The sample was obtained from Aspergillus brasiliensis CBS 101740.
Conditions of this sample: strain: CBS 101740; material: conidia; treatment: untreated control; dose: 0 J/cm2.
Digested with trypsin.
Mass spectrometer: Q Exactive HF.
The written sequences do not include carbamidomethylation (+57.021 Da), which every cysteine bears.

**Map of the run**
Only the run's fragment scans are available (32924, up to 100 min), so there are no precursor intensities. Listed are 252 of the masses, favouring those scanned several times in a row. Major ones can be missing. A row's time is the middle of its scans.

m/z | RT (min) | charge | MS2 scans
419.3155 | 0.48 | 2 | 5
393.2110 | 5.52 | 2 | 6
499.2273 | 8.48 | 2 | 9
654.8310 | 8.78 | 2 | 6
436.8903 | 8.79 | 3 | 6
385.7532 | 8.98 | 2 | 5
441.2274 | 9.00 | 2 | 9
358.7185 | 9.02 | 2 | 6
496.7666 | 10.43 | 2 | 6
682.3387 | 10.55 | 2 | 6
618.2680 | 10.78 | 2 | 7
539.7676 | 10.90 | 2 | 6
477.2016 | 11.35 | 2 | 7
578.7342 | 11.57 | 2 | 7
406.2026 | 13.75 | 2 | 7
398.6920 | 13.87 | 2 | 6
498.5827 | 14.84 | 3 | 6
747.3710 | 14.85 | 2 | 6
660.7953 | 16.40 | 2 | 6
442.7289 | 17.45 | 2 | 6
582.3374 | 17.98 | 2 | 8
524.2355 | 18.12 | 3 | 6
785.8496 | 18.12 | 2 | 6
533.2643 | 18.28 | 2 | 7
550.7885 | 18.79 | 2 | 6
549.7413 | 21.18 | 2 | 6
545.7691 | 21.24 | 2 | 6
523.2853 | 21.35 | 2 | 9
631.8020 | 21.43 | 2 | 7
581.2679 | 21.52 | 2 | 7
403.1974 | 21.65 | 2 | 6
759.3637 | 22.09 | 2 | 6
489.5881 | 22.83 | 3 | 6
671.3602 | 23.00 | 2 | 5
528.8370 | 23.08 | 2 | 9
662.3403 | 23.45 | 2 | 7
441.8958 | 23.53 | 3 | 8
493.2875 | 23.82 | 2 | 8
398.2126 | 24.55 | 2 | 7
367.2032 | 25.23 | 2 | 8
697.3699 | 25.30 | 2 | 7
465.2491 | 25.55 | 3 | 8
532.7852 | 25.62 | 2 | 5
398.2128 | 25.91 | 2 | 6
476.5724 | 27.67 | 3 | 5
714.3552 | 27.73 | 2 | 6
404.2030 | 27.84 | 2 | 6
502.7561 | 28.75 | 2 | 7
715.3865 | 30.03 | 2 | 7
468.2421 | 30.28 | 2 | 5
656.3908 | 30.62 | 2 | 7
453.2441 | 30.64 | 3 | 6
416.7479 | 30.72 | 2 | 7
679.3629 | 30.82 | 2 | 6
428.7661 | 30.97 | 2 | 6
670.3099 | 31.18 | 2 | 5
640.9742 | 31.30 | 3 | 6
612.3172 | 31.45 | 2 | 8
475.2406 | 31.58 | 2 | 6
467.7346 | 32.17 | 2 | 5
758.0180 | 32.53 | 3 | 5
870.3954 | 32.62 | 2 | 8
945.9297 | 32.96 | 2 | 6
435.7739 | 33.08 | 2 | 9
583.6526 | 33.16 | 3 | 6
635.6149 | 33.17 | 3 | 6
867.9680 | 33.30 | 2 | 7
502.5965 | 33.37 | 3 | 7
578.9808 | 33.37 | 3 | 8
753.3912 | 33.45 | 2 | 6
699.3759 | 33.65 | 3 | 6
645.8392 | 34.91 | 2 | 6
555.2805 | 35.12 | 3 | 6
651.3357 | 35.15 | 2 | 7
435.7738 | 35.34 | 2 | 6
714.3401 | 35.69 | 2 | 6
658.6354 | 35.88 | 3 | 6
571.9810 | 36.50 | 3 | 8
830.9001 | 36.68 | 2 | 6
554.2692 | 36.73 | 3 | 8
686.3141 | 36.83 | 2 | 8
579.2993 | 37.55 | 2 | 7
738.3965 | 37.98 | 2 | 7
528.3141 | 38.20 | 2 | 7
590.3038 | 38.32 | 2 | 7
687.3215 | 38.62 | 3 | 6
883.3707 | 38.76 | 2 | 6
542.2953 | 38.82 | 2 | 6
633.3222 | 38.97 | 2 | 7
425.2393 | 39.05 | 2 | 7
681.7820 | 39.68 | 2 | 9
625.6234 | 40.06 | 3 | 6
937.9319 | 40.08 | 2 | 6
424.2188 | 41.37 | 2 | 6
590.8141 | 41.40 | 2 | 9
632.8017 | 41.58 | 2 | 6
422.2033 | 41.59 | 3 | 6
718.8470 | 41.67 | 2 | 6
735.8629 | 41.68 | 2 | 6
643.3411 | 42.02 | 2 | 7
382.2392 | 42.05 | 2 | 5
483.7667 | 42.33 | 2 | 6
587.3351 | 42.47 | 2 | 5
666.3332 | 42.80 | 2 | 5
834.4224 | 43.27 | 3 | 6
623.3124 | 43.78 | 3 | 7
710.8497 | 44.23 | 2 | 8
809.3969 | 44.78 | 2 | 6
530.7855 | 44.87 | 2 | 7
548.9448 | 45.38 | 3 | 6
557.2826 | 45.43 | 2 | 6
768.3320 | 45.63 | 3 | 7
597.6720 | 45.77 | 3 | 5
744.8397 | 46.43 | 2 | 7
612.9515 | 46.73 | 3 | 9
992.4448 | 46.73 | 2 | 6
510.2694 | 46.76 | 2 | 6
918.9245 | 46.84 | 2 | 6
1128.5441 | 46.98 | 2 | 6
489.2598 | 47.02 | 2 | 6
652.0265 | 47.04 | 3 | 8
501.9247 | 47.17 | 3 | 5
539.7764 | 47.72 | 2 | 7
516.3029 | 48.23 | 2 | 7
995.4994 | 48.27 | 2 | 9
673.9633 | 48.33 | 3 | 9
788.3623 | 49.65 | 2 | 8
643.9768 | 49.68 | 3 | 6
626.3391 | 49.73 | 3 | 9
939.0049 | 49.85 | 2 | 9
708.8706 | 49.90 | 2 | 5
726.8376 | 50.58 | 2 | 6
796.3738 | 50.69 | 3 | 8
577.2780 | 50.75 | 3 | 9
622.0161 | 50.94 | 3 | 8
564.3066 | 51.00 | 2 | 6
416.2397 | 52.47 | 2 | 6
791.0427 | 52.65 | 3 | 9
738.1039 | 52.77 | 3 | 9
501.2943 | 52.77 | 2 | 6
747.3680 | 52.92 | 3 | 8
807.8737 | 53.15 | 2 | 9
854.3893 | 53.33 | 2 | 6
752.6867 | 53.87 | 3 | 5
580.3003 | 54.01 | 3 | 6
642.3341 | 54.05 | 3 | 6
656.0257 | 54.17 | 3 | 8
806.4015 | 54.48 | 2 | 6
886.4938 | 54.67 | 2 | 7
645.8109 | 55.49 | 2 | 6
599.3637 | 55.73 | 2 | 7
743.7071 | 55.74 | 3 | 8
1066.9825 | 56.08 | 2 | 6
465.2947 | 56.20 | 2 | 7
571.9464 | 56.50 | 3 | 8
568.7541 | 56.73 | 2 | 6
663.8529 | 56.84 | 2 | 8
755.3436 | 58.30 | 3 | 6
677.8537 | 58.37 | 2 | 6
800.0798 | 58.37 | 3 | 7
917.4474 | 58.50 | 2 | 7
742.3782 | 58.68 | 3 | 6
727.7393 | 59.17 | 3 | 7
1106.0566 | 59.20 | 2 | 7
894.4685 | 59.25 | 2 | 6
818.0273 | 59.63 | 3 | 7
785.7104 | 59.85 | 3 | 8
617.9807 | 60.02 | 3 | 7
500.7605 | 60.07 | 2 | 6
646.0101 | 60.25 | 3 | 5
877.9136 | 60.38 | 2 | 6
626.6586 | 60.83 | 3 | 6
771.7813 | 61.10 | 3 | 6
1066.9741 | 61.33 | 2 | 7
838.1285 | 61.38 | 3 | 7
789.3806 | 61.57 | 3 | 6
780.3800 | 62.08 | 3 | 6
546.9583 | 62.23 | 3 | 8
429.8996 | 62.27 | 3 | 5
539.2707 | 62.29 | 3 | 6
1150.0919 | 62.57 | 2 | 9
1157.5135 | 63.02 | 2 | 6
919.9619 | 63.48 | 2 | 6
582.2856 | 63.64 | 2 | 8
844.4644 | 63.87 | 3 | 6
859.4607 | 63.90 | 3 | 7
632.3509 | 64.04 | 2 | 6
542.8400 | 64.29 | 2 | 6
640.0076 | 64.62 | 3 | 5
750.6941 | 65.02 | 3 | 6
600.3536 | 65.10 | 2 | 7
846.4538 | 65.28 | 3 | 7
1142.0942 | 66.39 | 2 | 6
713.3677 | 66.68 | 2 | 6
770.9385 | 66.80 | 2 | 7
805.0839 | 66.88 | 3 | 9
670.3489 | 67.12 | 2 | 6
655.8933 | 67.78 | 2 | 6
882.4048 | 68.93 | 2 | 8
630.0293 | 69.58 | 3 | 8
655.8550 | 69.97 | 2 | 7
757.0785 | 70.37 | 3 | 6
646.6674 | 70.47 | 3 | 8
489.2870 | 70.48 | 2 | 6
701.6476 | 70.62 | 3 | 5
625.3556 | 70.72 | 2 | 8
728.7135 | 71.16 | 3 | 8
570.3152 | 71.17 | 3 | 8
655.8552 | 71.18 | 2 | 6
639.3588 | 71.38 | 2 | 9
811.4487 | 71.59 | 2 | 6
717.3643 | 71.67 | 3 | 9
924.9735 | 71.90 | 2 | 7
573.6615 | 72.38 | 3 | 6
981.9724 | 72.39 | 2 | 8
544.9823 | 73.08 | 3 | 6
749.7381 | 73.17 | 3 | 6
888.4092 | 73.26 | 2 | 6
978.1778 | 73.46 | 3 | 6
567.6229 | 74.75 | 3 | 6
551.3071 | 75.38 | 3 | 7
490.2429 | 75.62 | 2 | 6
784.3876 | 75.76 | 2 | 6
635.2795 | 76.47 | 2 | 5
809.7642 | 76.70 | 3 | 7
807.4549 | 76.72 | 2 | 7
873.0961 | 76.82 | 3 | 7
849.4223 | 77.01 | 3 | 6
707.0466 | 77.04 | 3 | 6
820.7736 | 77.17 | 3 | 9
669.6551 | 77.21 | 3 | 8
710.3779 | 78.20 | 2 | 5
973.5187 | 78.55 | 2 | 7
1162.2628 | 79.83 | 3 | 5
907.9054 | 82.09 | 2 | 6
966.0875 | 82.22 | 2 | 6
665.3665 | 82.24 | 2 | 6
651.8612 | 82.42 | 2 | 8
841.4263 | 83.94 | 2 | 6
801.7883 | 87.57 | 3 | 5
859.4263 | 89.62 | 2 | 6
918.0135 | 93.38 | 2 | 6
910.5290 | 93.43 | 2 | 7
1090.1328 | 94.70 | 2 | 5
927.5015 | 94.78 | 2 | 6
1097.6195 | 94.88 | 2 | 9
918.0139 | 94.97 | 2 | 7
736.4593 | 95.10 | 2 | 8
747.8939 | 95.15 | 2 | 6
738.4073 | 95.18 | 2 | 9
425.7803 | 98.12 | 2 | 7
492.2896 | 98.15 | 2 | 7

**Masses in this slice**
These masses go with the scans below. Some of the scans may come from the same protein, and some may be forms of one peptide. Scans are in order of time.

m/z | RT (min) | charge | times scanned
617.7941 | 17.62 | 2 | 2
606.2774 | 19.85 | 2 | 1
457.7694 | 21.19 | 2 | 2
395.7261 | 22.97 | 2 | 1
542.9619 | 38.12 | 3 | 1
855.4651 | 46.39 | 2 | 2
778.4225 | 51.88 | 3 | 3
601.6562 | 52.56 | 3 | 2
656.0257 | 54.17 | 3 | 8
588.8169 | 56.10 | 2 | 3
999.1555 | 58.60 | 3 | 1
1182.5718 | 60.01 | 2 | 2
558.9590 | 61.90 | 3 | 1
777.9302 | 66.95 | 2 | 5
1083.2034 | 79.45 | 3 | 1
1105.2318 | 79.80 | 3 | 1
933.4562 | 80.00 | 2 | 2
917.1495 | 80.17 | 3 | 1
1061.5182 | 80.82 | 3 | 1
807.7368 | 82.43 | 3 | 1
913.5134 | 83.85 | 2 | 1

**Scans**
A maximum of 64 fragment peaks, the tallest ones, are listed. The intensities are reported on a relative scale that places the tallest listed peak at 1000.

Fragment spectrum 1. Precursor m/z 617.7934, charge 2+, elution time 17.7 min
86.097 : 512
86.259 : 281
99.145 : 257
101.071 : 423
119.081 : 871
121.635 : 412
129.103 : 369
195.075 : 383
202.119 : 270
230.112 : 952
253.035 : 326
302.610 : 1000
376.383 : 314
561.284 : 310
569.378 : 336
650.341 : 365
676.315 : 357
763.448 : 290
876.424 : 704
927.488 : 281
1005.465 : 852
First choice: TQESLDEGVEK
Confidence in the match: 90%
Peak assignments: 86.097 -> immonium L/I, 101.071 -> immonium Q, 202.119 -> a2, 230.112 -> b2, 561.284 -> y5, 676.315 -> y6, 876.424 -> y8, 1005.465 -> y9

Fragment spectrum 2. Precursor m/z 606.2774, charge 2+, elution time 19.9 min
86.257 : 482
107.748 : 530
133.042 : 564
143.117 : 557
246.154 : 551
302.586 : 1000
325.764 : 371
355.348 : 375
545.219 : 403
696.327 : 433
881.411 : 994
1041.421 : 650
First choice: AVCGQTSFDAR
Confidence in the match: 90%
Peak assignments: 133.042 -> immonium C(cam), 143.117 -> a2, 246.154 -> y2, 696.327 -> y6, 881.411 -> y8

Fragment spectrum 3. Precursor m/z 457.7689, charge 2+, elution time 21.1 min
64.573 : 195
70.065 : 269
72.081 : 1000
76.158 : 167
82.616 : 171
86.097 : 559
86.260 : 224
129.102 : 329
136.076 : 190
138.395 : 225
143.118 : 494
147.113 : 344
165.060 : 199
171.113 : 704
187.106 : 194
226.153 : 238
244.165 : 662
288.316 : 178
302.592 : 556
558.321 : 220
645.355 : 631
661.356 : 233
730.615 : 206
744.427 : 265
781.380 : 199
First choice: VAVSGGSLPK
Confidence in the match: 99%
Peak assignments: 70.065 -> immonium P, 72.081 -> immonium V, 86.097 -> immonium L/I, 129.102 -> y1-H2O, 143.118 -> a2, 147.113 -> y1, 171.113 -> b2, 187.106 -> int(VS), 226.153 -> y2-H2O, 244.165 -> y2, 558.321 -> y6, 645.355 -> y7, 744.427 -> y8

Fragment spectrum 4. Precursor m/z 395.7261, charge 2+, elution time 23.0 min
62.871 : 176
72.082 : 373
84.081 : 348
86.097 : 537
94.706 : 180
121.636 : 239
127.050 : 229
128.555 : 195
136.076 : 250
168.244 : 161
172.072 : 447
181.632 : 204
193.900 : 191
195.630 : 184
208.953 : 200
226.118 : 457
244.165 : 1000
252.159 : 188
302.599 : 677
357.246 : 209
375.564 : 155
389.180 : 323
First choice: GNVYLPK
Confidence in the match: 90%
Peak assignments: 72.082 -> immonium V, 84.081 -> immonium K-NH3, 86.097 -> immonium L/I, 136.076 -> immonium Y, 172.072 -> b2, 244.165 -> y2, 357.246 -> y3

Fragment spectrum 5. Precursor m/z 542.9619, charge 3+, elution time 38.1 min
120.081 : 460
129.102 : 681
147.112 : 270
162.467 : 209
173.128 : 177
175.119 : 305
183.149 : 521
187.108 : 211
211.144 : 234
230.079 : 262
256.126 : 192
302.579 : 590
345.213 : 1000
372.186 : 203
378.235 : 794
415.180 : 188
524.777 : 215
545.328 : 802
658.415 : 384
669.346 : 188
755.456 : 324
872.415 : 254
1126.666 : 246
First choice: GGDASIKDGAPLSLPTK
Confidence in the match: 90%
Peak assignments: 129.102 -> y1-H2O, 147.112 -> y1, 183.149 -> int(PL-CO), 211.144 -> int(PL), 230.079 -> b3, 345.213 -> y3, 372.186 -> int(KDGA), 378.235 -> y7++, 545.328 -> y5, 658.415 -> y6, 755.456 -> y7, 872.415 -> b10, 1126.666 -> y11

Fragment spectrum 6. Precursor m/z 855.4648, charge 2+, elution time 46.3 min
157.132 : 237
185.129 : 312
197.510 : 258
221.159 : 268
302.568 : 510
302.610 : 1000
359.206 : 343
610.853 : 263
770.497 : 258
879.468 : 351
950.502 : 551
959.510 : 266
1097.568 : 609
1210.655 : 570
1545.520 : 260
First choice: LAESVLFAQTYKPSR
Confidence in the match: 99%
Peak assignments: 157.132 -> a2, 185.129 -> b2, 359.206 -> y3, 879.468 -> y7, 950.502 -> y8, 959.510 -> b9, 1097.568 -> y9, 1210.655 -> y10

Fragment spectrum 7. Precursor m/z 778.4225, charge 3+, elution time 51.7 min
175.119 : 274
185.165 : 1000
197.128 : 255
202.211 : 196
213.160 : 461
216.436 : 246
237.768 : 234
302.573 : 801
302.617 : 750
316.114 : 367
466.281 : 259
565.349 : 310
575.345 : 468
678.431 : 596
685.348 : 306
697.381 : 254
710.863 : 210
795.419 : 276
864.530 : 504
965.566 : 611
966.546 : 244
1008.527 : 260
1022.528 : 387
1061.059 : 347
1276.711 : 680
First choice: IVDEALKQCPDVTSVLVYKR
Confidence in the match: 90%
Peak assignments: 175.119 -> y1, 185.165 -> a2, 213.160 -> b2, 316.114 -> int(DEA), 466.281 -> y3, 565.349 -> y4, 678.431 -> y5, 864.530 -> y7, 965.566 -> y8, 1061.059 -> y18++, 1276.711 -> y11

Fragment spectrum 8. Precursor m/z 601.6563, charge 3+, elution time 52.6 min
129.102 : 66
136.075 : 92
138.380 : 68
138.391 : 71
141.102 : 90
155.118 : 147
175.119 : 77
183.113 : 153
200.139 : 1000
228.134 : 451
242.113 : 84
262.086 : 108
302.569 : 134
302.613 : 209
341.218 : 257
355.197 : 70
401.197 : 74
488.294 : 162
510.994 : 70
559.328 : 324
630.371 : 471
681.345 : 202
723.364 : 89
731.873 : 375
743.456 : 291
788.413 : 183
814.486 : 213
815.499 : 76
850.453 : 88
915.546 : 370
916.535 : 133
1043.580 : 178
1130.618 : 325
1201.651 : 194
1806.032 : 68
First choice: NLLTCASQTAIAAANRK
Confidence in the match: 99%
Peak assignments: 129.102 -> y1-H2O, 200.139 -> a2, 228.134 -> b2, 262.086 -> int(TC), 341.218 -> b3, 488.294 -> y4, 559.328 -> y5, 630.371 -> y6, 681.345 -> y13++, 723.364 -> y14-NH3++, 731.873 -> y14++, 743.456 -> y7, 788.413 -> y15++, 814.486 -> y8, 915.546 -> y9, 1043.580 -> y10, 1130.618 -> y11, 1201.651 -> y12

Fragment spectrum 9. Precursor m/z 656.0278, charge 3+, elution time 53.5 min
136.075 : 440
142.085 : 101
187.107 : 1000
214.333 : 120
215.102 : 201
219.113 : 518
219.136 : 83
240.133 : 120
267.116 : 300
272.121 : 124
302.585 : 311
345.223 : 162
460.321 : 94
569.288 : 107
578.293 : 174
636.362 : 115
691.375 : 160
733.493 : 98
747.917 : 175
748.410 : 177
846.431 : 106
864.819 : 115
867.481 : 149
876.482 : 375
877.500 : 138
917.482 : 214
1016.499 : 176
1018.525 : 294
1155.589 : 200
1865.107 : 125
First choice: DVGSLLLLHTASGNKDGLR
Confidence in the match: 99%
Peak assignments: 187.107 -> a2, 215.102 -> b2, 272.121 -> b3, 345.223 -> y3, 569.288 -> y11-H2O++, 578.293 -> y11++, 691.375 -> y13++, 747.917 -> y14++, 846.431 -> y8, 867.481 -> y17-H2O++, 876.482 -> y17++, 917.482 -> y9, 1018.525 -> y10, 1155.589 -> y11

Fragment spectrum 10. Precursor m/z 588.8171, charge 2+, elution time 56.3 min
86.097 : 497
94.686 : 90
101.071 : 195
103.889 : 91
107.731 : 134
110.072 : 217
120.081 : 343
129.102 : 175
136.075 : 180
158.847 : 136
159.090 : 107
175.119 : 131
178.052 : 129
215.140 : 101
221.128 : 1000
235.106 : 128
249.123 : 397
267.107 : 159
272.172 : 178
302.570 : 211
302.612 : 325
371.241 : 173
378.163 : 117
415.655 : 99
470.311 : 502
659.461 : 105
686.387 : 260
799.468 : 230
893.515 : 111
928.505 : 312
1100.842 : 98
First choice: TFELTDVPVR
Confidence in the match: 99%
Peak assignments: 86.097 -> immonium L/I, 120.081 -> immonium F, 175.119 -> y1, 215.140 -> int(LT), 221.128 -> a2, 249.123 -> b2, 371.241 -> y3, 378.163 -> b3, 470.311 -> y4, 686.387 -> y6, 799.468 -> y7, 928.505 -> y8

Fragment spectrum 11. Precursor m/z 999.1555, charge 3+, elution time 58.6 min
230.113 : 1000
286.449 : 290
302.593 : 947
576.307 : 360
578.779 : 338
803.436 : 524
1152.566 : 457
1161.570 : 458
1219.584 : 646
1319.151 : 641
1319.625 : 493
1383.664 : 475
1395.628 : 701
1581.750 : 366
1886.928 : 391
First choice: TQESLDEGVEKVTAIDQSFDQVGTKDR
Confidence in the match: 90%
Peak assignments: 230.113 -> b2, 576.307 -> y5, 803.436 -> y7, 1152.566 -> y10, 1161.570 -> y21++, 1319.151 -> y24++, 1383.664 -> y25++, 1395.628 -> y12

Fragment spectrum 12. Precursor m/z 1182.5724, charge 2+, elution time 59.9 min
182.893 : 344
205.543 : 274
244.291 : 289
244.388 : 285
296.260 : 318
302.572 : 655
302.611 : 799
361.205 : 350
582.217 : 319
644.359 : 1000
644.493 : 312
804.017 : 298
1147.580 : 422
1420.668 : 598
First choice: ILSGEEDSLGDTSTLSDPSVVDK
Confidence in the match: 60%
Peak assignments: 361.205 -> y3, 644.359 -> y6, 1147.580 -> y11, 1420.668 -> y14

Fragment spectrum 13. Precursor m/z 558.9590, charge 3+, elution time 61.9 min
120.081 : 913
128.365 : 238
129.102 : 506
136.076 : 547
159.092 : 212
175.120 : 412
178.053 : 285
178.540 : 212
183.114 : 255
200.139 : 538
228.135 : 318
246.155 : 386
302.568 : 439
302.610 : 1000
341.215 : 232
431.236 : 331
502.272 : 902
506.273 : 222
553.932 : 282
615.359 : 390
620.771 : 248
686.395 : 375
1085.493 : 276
Compared with scan 8, this peptide measures about 128.09 Da lighter. Shared peaks include scan 8's b2 and b3. Moved by the same mass: scan 8's y5 to 431.236 (y4 here), y6 to 502.272 (y5 here), y7 to 615.359 (y6 here), y8 to 686.395 (y7 here).
First choice: NLLTCASQTAIAAANR
Confidence in the match: 90%
Peak assignments: 175.120 -> y1, 200.139 -> a2, 228.135 -> b2, 341.215 -> b3, 431.236 -> y4, 502.272 -> y5, 615.359 -> y6, 686.395 -> y7

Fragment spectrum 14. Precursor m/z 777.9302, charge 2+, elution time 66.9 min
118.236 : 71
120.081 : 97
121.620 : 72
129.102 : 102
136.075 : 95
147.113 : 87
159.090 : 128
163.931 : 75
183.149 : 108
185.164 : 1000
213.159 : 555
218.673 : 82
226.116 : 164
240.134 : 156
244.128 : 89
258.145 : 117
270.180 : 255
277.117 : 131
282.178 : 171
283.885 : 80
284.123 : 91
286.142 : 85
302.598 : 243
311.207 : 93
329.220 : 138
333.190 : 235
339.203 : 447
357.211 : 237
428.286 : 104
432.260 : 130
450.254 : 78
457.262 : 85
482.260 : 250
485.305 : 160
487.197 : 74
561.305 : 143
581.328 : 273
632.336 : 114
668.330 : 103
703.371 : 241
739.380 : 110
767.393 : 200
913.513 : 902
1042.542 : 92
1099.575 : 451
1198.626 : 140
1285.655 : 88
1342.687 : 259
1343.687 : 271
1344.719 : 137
First choice: VLGSVGEPIAAEVWK
Confidence in the match: 99%
Peak assignments: 129.102 -> y1-H2O, 147.113 -> y1, 159.090 -> immonium W, 185.164 -> a2, 213.159 -> b2, 226.116 -> int(GSV-H2O), 240.134 -> int(LGS-H2O), 244.128 -> int(GSV), 258.145 -> int(LGS), 270.180 -> b3, 282.178 -> int(PIA), 284.123 -> int(GEP), 333.190 -> y2, 339.203 -> b4-H2O, 357.211 -> b4, 432.260 -> y3, 457.262 -> y8++, 482.260 -> int(PIAAE), 561.305 -> y4, 581.328 -> int(PIAAEV), 632.336 -> y5, 703.371 -> y6, 913.513 -> y8, 1042.542 -> y9, 1099.575 -> y10, 1198.626 -> y11, 1285.655 -> y12, 1342.687 -> y13, 1343.687 -> y13 isotope

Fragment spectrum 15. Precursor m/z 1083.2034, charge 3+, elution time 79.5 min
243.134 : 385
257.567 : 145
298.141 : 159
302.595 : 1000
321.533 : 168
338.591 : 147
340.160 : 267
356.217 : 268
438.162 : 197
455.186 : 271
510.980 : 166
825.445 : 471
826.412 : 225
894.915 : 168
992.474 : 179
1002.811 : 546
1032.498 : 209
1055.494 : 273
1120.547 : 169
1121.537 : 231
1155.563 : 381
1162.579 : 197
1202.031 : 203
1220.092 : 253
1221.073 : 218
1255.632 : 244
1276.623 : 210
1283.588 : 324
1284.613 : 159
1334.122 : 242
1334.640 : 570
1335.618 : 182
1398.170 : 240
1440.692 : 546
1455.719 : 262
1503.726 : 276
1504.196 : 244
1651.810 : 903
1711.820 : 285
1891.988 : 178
First choice: AGLPNQDLEFVQFHPTGIYGAGCLITEGSR
Confidence in the match: 90%
Peak assignments: 340.160 -> int(PNQ), 455.186 -> int(PNQD), 826.412 -> y16++, 992.474 -> y9, 1002.811 -> y27+++, 1032.498 -> y19++, 1120.547 -> y11, 1155.563 -> y21++, 1220.092 -> y22++, 1276.623 -> y23++, 1283.588 -> y12, 1284.613 -> b24-H2O++, 1334.122 -> y24++, 1398.170 -> y25++, 1503.726 -> y27++, 1651.810 -> y16

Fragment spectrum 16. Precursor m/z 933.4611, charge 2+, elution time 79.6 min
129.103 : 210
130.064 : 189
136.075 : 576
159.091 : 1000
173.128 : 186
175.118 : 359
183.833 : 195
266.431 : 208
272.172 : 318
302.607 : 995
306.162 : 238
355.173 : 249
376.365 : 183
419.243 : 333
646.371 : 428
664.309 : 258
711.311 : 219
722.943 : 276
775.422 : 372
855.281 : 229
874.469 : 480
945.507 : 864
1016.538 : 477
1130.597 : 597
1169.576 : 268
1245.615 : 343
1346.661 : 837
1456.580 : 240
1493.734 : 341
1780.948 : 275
First choice: VSWFTDNAAVEGVAFPR
Confidence in the match: 99%
Peak assignments: 159.091 -> immonium W, 175.118 -> y1, 272.172 -> y2, 355.173 -> b3-H2O, 419.243 -> y3, 646.371 -> y6, 775.422 -> y7, 874.469 -> y8, 945.507 -> y9, 1016.538 -> y10, 1130.597 -> y11, 1245.615 -> y12, 1346.661 -> y13, 1493.734 -> y14

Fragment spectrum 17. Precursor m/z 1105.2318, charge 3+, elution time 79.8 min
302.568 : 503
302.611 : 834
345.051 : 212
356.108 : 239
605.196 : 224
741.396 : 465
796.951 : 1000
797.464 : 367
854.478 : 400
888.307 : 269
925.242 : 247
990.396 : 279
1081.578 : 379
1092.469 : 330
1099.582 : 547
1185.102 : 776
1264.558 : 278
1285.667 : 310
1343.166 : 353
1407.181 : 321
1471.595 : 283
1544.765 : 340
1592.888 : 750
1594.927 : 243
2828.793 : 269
First choice: ILSGEEDSLGDTSTLSDPSVVDKIIATVHASR via the M+1 peak
Confidence in the match: 60%
Peak assignments: 741.396 -> y7, 796.951 -> y15++, 854.478 -> y8, 1185.102 -> y23++, 1407.181 -> y27++, 1592.888 -> y15

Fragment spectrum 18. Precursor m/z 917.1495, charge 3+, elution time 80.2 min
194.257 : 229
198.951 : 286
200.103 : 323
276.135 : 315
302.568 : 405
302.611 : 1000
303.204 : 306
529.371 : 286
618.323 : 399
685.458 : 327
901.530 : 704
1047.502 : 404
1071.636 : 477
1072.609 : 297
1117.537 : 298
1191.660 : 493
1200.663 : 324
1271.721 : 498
First choice: NFKEVSGGLDVGFQAEGLTDGVLLGVK
Confidence in the match: 90%
Peak assignments: 200.103 -> int(QA), 276.135 -> int(FQ), 303.204 -> y3, 529.371 -> y5, 618.323 -> b5, 685.458 -> y7, 901.530 -> y9, 1047.502 -> b10, 1071.636 -> y11, 1200.663 -> y12, 1271.721 -> y13

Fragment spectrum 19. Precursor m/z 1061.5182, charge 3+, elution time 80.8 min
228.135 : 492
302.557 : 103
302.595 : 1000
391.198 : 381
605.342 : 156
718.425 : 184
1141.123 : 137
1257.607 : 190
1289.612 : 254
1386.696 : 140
First choice: LNYLVGDQ(+0.98)TYTISHFDQGM(+15.99)YVLGYLPR via the M+2 peak
Confidence in the match: 30%
Other contenders: LNYLVGDQTYTISHFDQ(+0.98)GM(+15.99)YVLGYLPR via the M+2 peak - 25%
Peak assignments (first sequence): 228.135 -> b2, 391.198 -> b3, 605.342 -> y5, 718.425 -> y6, 1257.607 -> y22-CH4SO++, 1289.612 -> y22++

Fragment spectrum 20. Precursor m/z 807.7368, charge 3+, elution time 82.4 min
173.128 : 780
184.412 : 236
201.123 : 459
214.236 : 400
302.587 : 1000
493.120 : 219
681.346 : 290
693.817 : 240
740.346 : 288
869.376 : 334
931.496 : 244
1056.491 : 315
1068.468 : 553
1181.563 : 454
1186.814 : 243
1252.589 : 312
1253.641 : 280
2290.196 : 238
First choice: TVGDAALAGWNLALAQECFTNAK
Confidence in the match: 90%
Peak assignments: 173.128 -> a2, 201.123 -> b2, 681.346 -> b8-H2O, 740.346 -> y6, 869.376 -> y7, 1056.491 -> b11, 1068.468 -> y9, 1181.563 -> y10, 1252.589 -> y11

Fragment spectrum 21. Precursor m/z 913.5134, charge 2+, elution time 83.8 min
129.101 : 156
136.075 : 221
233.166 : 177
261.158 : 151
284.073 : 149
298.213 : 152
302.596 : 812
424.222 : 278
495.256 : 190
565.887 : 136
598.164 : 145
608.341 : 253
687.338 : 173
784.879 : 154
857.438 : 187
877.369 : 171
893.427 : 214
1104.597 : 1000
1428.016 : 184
First choice: unassigned

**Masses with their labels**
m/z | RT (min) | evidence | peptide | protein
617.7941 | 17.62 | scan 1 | TQESLDEGVEK | Succinate dehydrogenase [ubiquinone] flavoprotein subunit, mitochondrial (A0A1L9UVK9)
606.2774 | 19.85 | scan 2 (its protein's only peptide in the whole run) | AVCGQTSFDAR | Transmembrane 9 superfamily member (A0A1L9UN82) (rests on one peptide)
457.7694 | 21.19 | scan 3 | VAVSGGSLPK | 6-phosphogluconolactonase (A0A1L9UTU5)
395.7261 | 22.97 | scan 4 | GNVYLPK | Xaa-Pro dipeptidyl-peptidase C-terminal domain-containing protein (A0A1L9UYB3)
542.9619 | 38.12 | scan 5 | GGDASIKDGAPLSLPTK | Coatomer subunit beta' (A0A1L9UWZ5)
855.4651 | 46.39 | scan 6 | LAESVLFAQTYKPSR | Coatomer subunit beta' (A0A1L9UWZ5)
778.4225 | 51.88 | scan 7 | IVDEALKQCPDVTSVLVYKR | Acetyl-coenzyme A synthetase (A0A1L9UH34)
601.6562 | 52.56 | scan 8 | NLLTCASQTAIAAANRK | Succinate dehydrogenase [ubiquinone] flavoprotein subunit, mitochondrial (A0A1L9UVK9)
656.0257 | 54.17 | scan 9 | DVGSLLLLHTASGNKDGLR | Coatomer subunit beta' (A0A1L9UWZ5)
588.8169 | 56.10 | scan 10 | TFELTDVPVR | Coatomer subunit beta' (A0A1L9UWZ5)
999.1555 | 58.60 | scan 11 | TQESLDEGVEKVTAIDQSFDQVGTKDR | Succinate dehydrogenase [ubiquinone] flavoprotein subunit, mitochondrial (A0A1L9UVK9)
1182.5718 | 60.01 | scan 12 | ILSGEEDSLGDTSTLSDPSVVDK (uncertain) | Acetyl-coenzyme A synthetase (A0A1L9UH34), if the peptide is right
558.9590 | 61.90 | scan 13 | NLLTCASQTAIAAANR | Succinate dehydrogenase [ubiquinone] flavoprotein subunit, mitochondrial (A0A1L9UVK9)
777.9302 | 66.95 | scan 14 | VLGSVGEPIAAEVWK | Acetyl-coenzyme A synthetase (A0A1L9UH34)
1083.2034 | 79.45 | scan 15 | AGLPNQDLEFVQFHPTGIYGAGCLITEGSR | Succinate dehydrogenase [ubiquinone] flavoprotein subunit, mitochondrial (A0A1L9UVK9)
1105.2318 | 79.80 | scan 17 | ILSGEEDSLGDTSTLSDPSVVDKIIATVHASR via the M+1 peak (uncertain) | Acetyl-coenzyme A synthetase (A0A1L9UH34), if the peptide is right
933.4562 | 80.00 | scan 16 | VSWFTDNAAVEGVAFPR | 6-phosphogluconolactonase (A0A1L9UTU5)
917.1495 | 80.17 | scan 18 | NFKEVSGGLDVGFQAEGLTDGVLLGVK | Coatomer subunit beta' (A0A1L9UWZ5)
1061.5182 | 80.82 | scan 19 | LNYLVGDQ(+0.98)TYTISHFDQGM(+15.99)YVLGYLPR via the M+2 peak (only a guess) | Coatomer subunit beta' (A0A1L9UWZ5), if the peptide is right
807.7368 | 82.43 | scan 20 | TVGDAALAGWNLALAQECFTNAK | Coatomer subunit beta' (A0A1L9UWZ5)
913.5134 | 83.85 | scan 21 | unlabelled | -

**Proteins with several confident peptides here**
- Scans 1, 8, 11, 13 and 15: 5 peptides of Succinate dehydrogenase [ubiquinone] flavoprotein subunit, mitochondrial (ASPBRDRAFT_71746, A0A1L9UVK9). These scans cover residues 281-310, 527-553 and 569-585 of its 646 residues.
- Scans 3 and 16: 2 peptides of 6-phosphogluconolactonase (ASPBRDRAFT_52938, A0A1L9UTU5). These scans cover residues 41-50 and 246-262 of its 266 residues.
- Scans 5, 6, 9, 10, 18 and 20: 6 peptides of Coatomer subunit beta' (ASPBRDRAFT_51863, A0A1L9UWZ5). These scans cover residues 50-59, 328-344, 417-443, 672-713 and 751-765 of its 872 residues. Scan 19 may belong here too.
- Scans 7 and 14: 2 peptides of Acetyl-coenzyme A synthetase (ASPBRDRAFT_43884, A0A1L9UH34). These scans cover residues 221-240 and 399-413 of its 670 residues. Scans 12 and 17 may belong here too.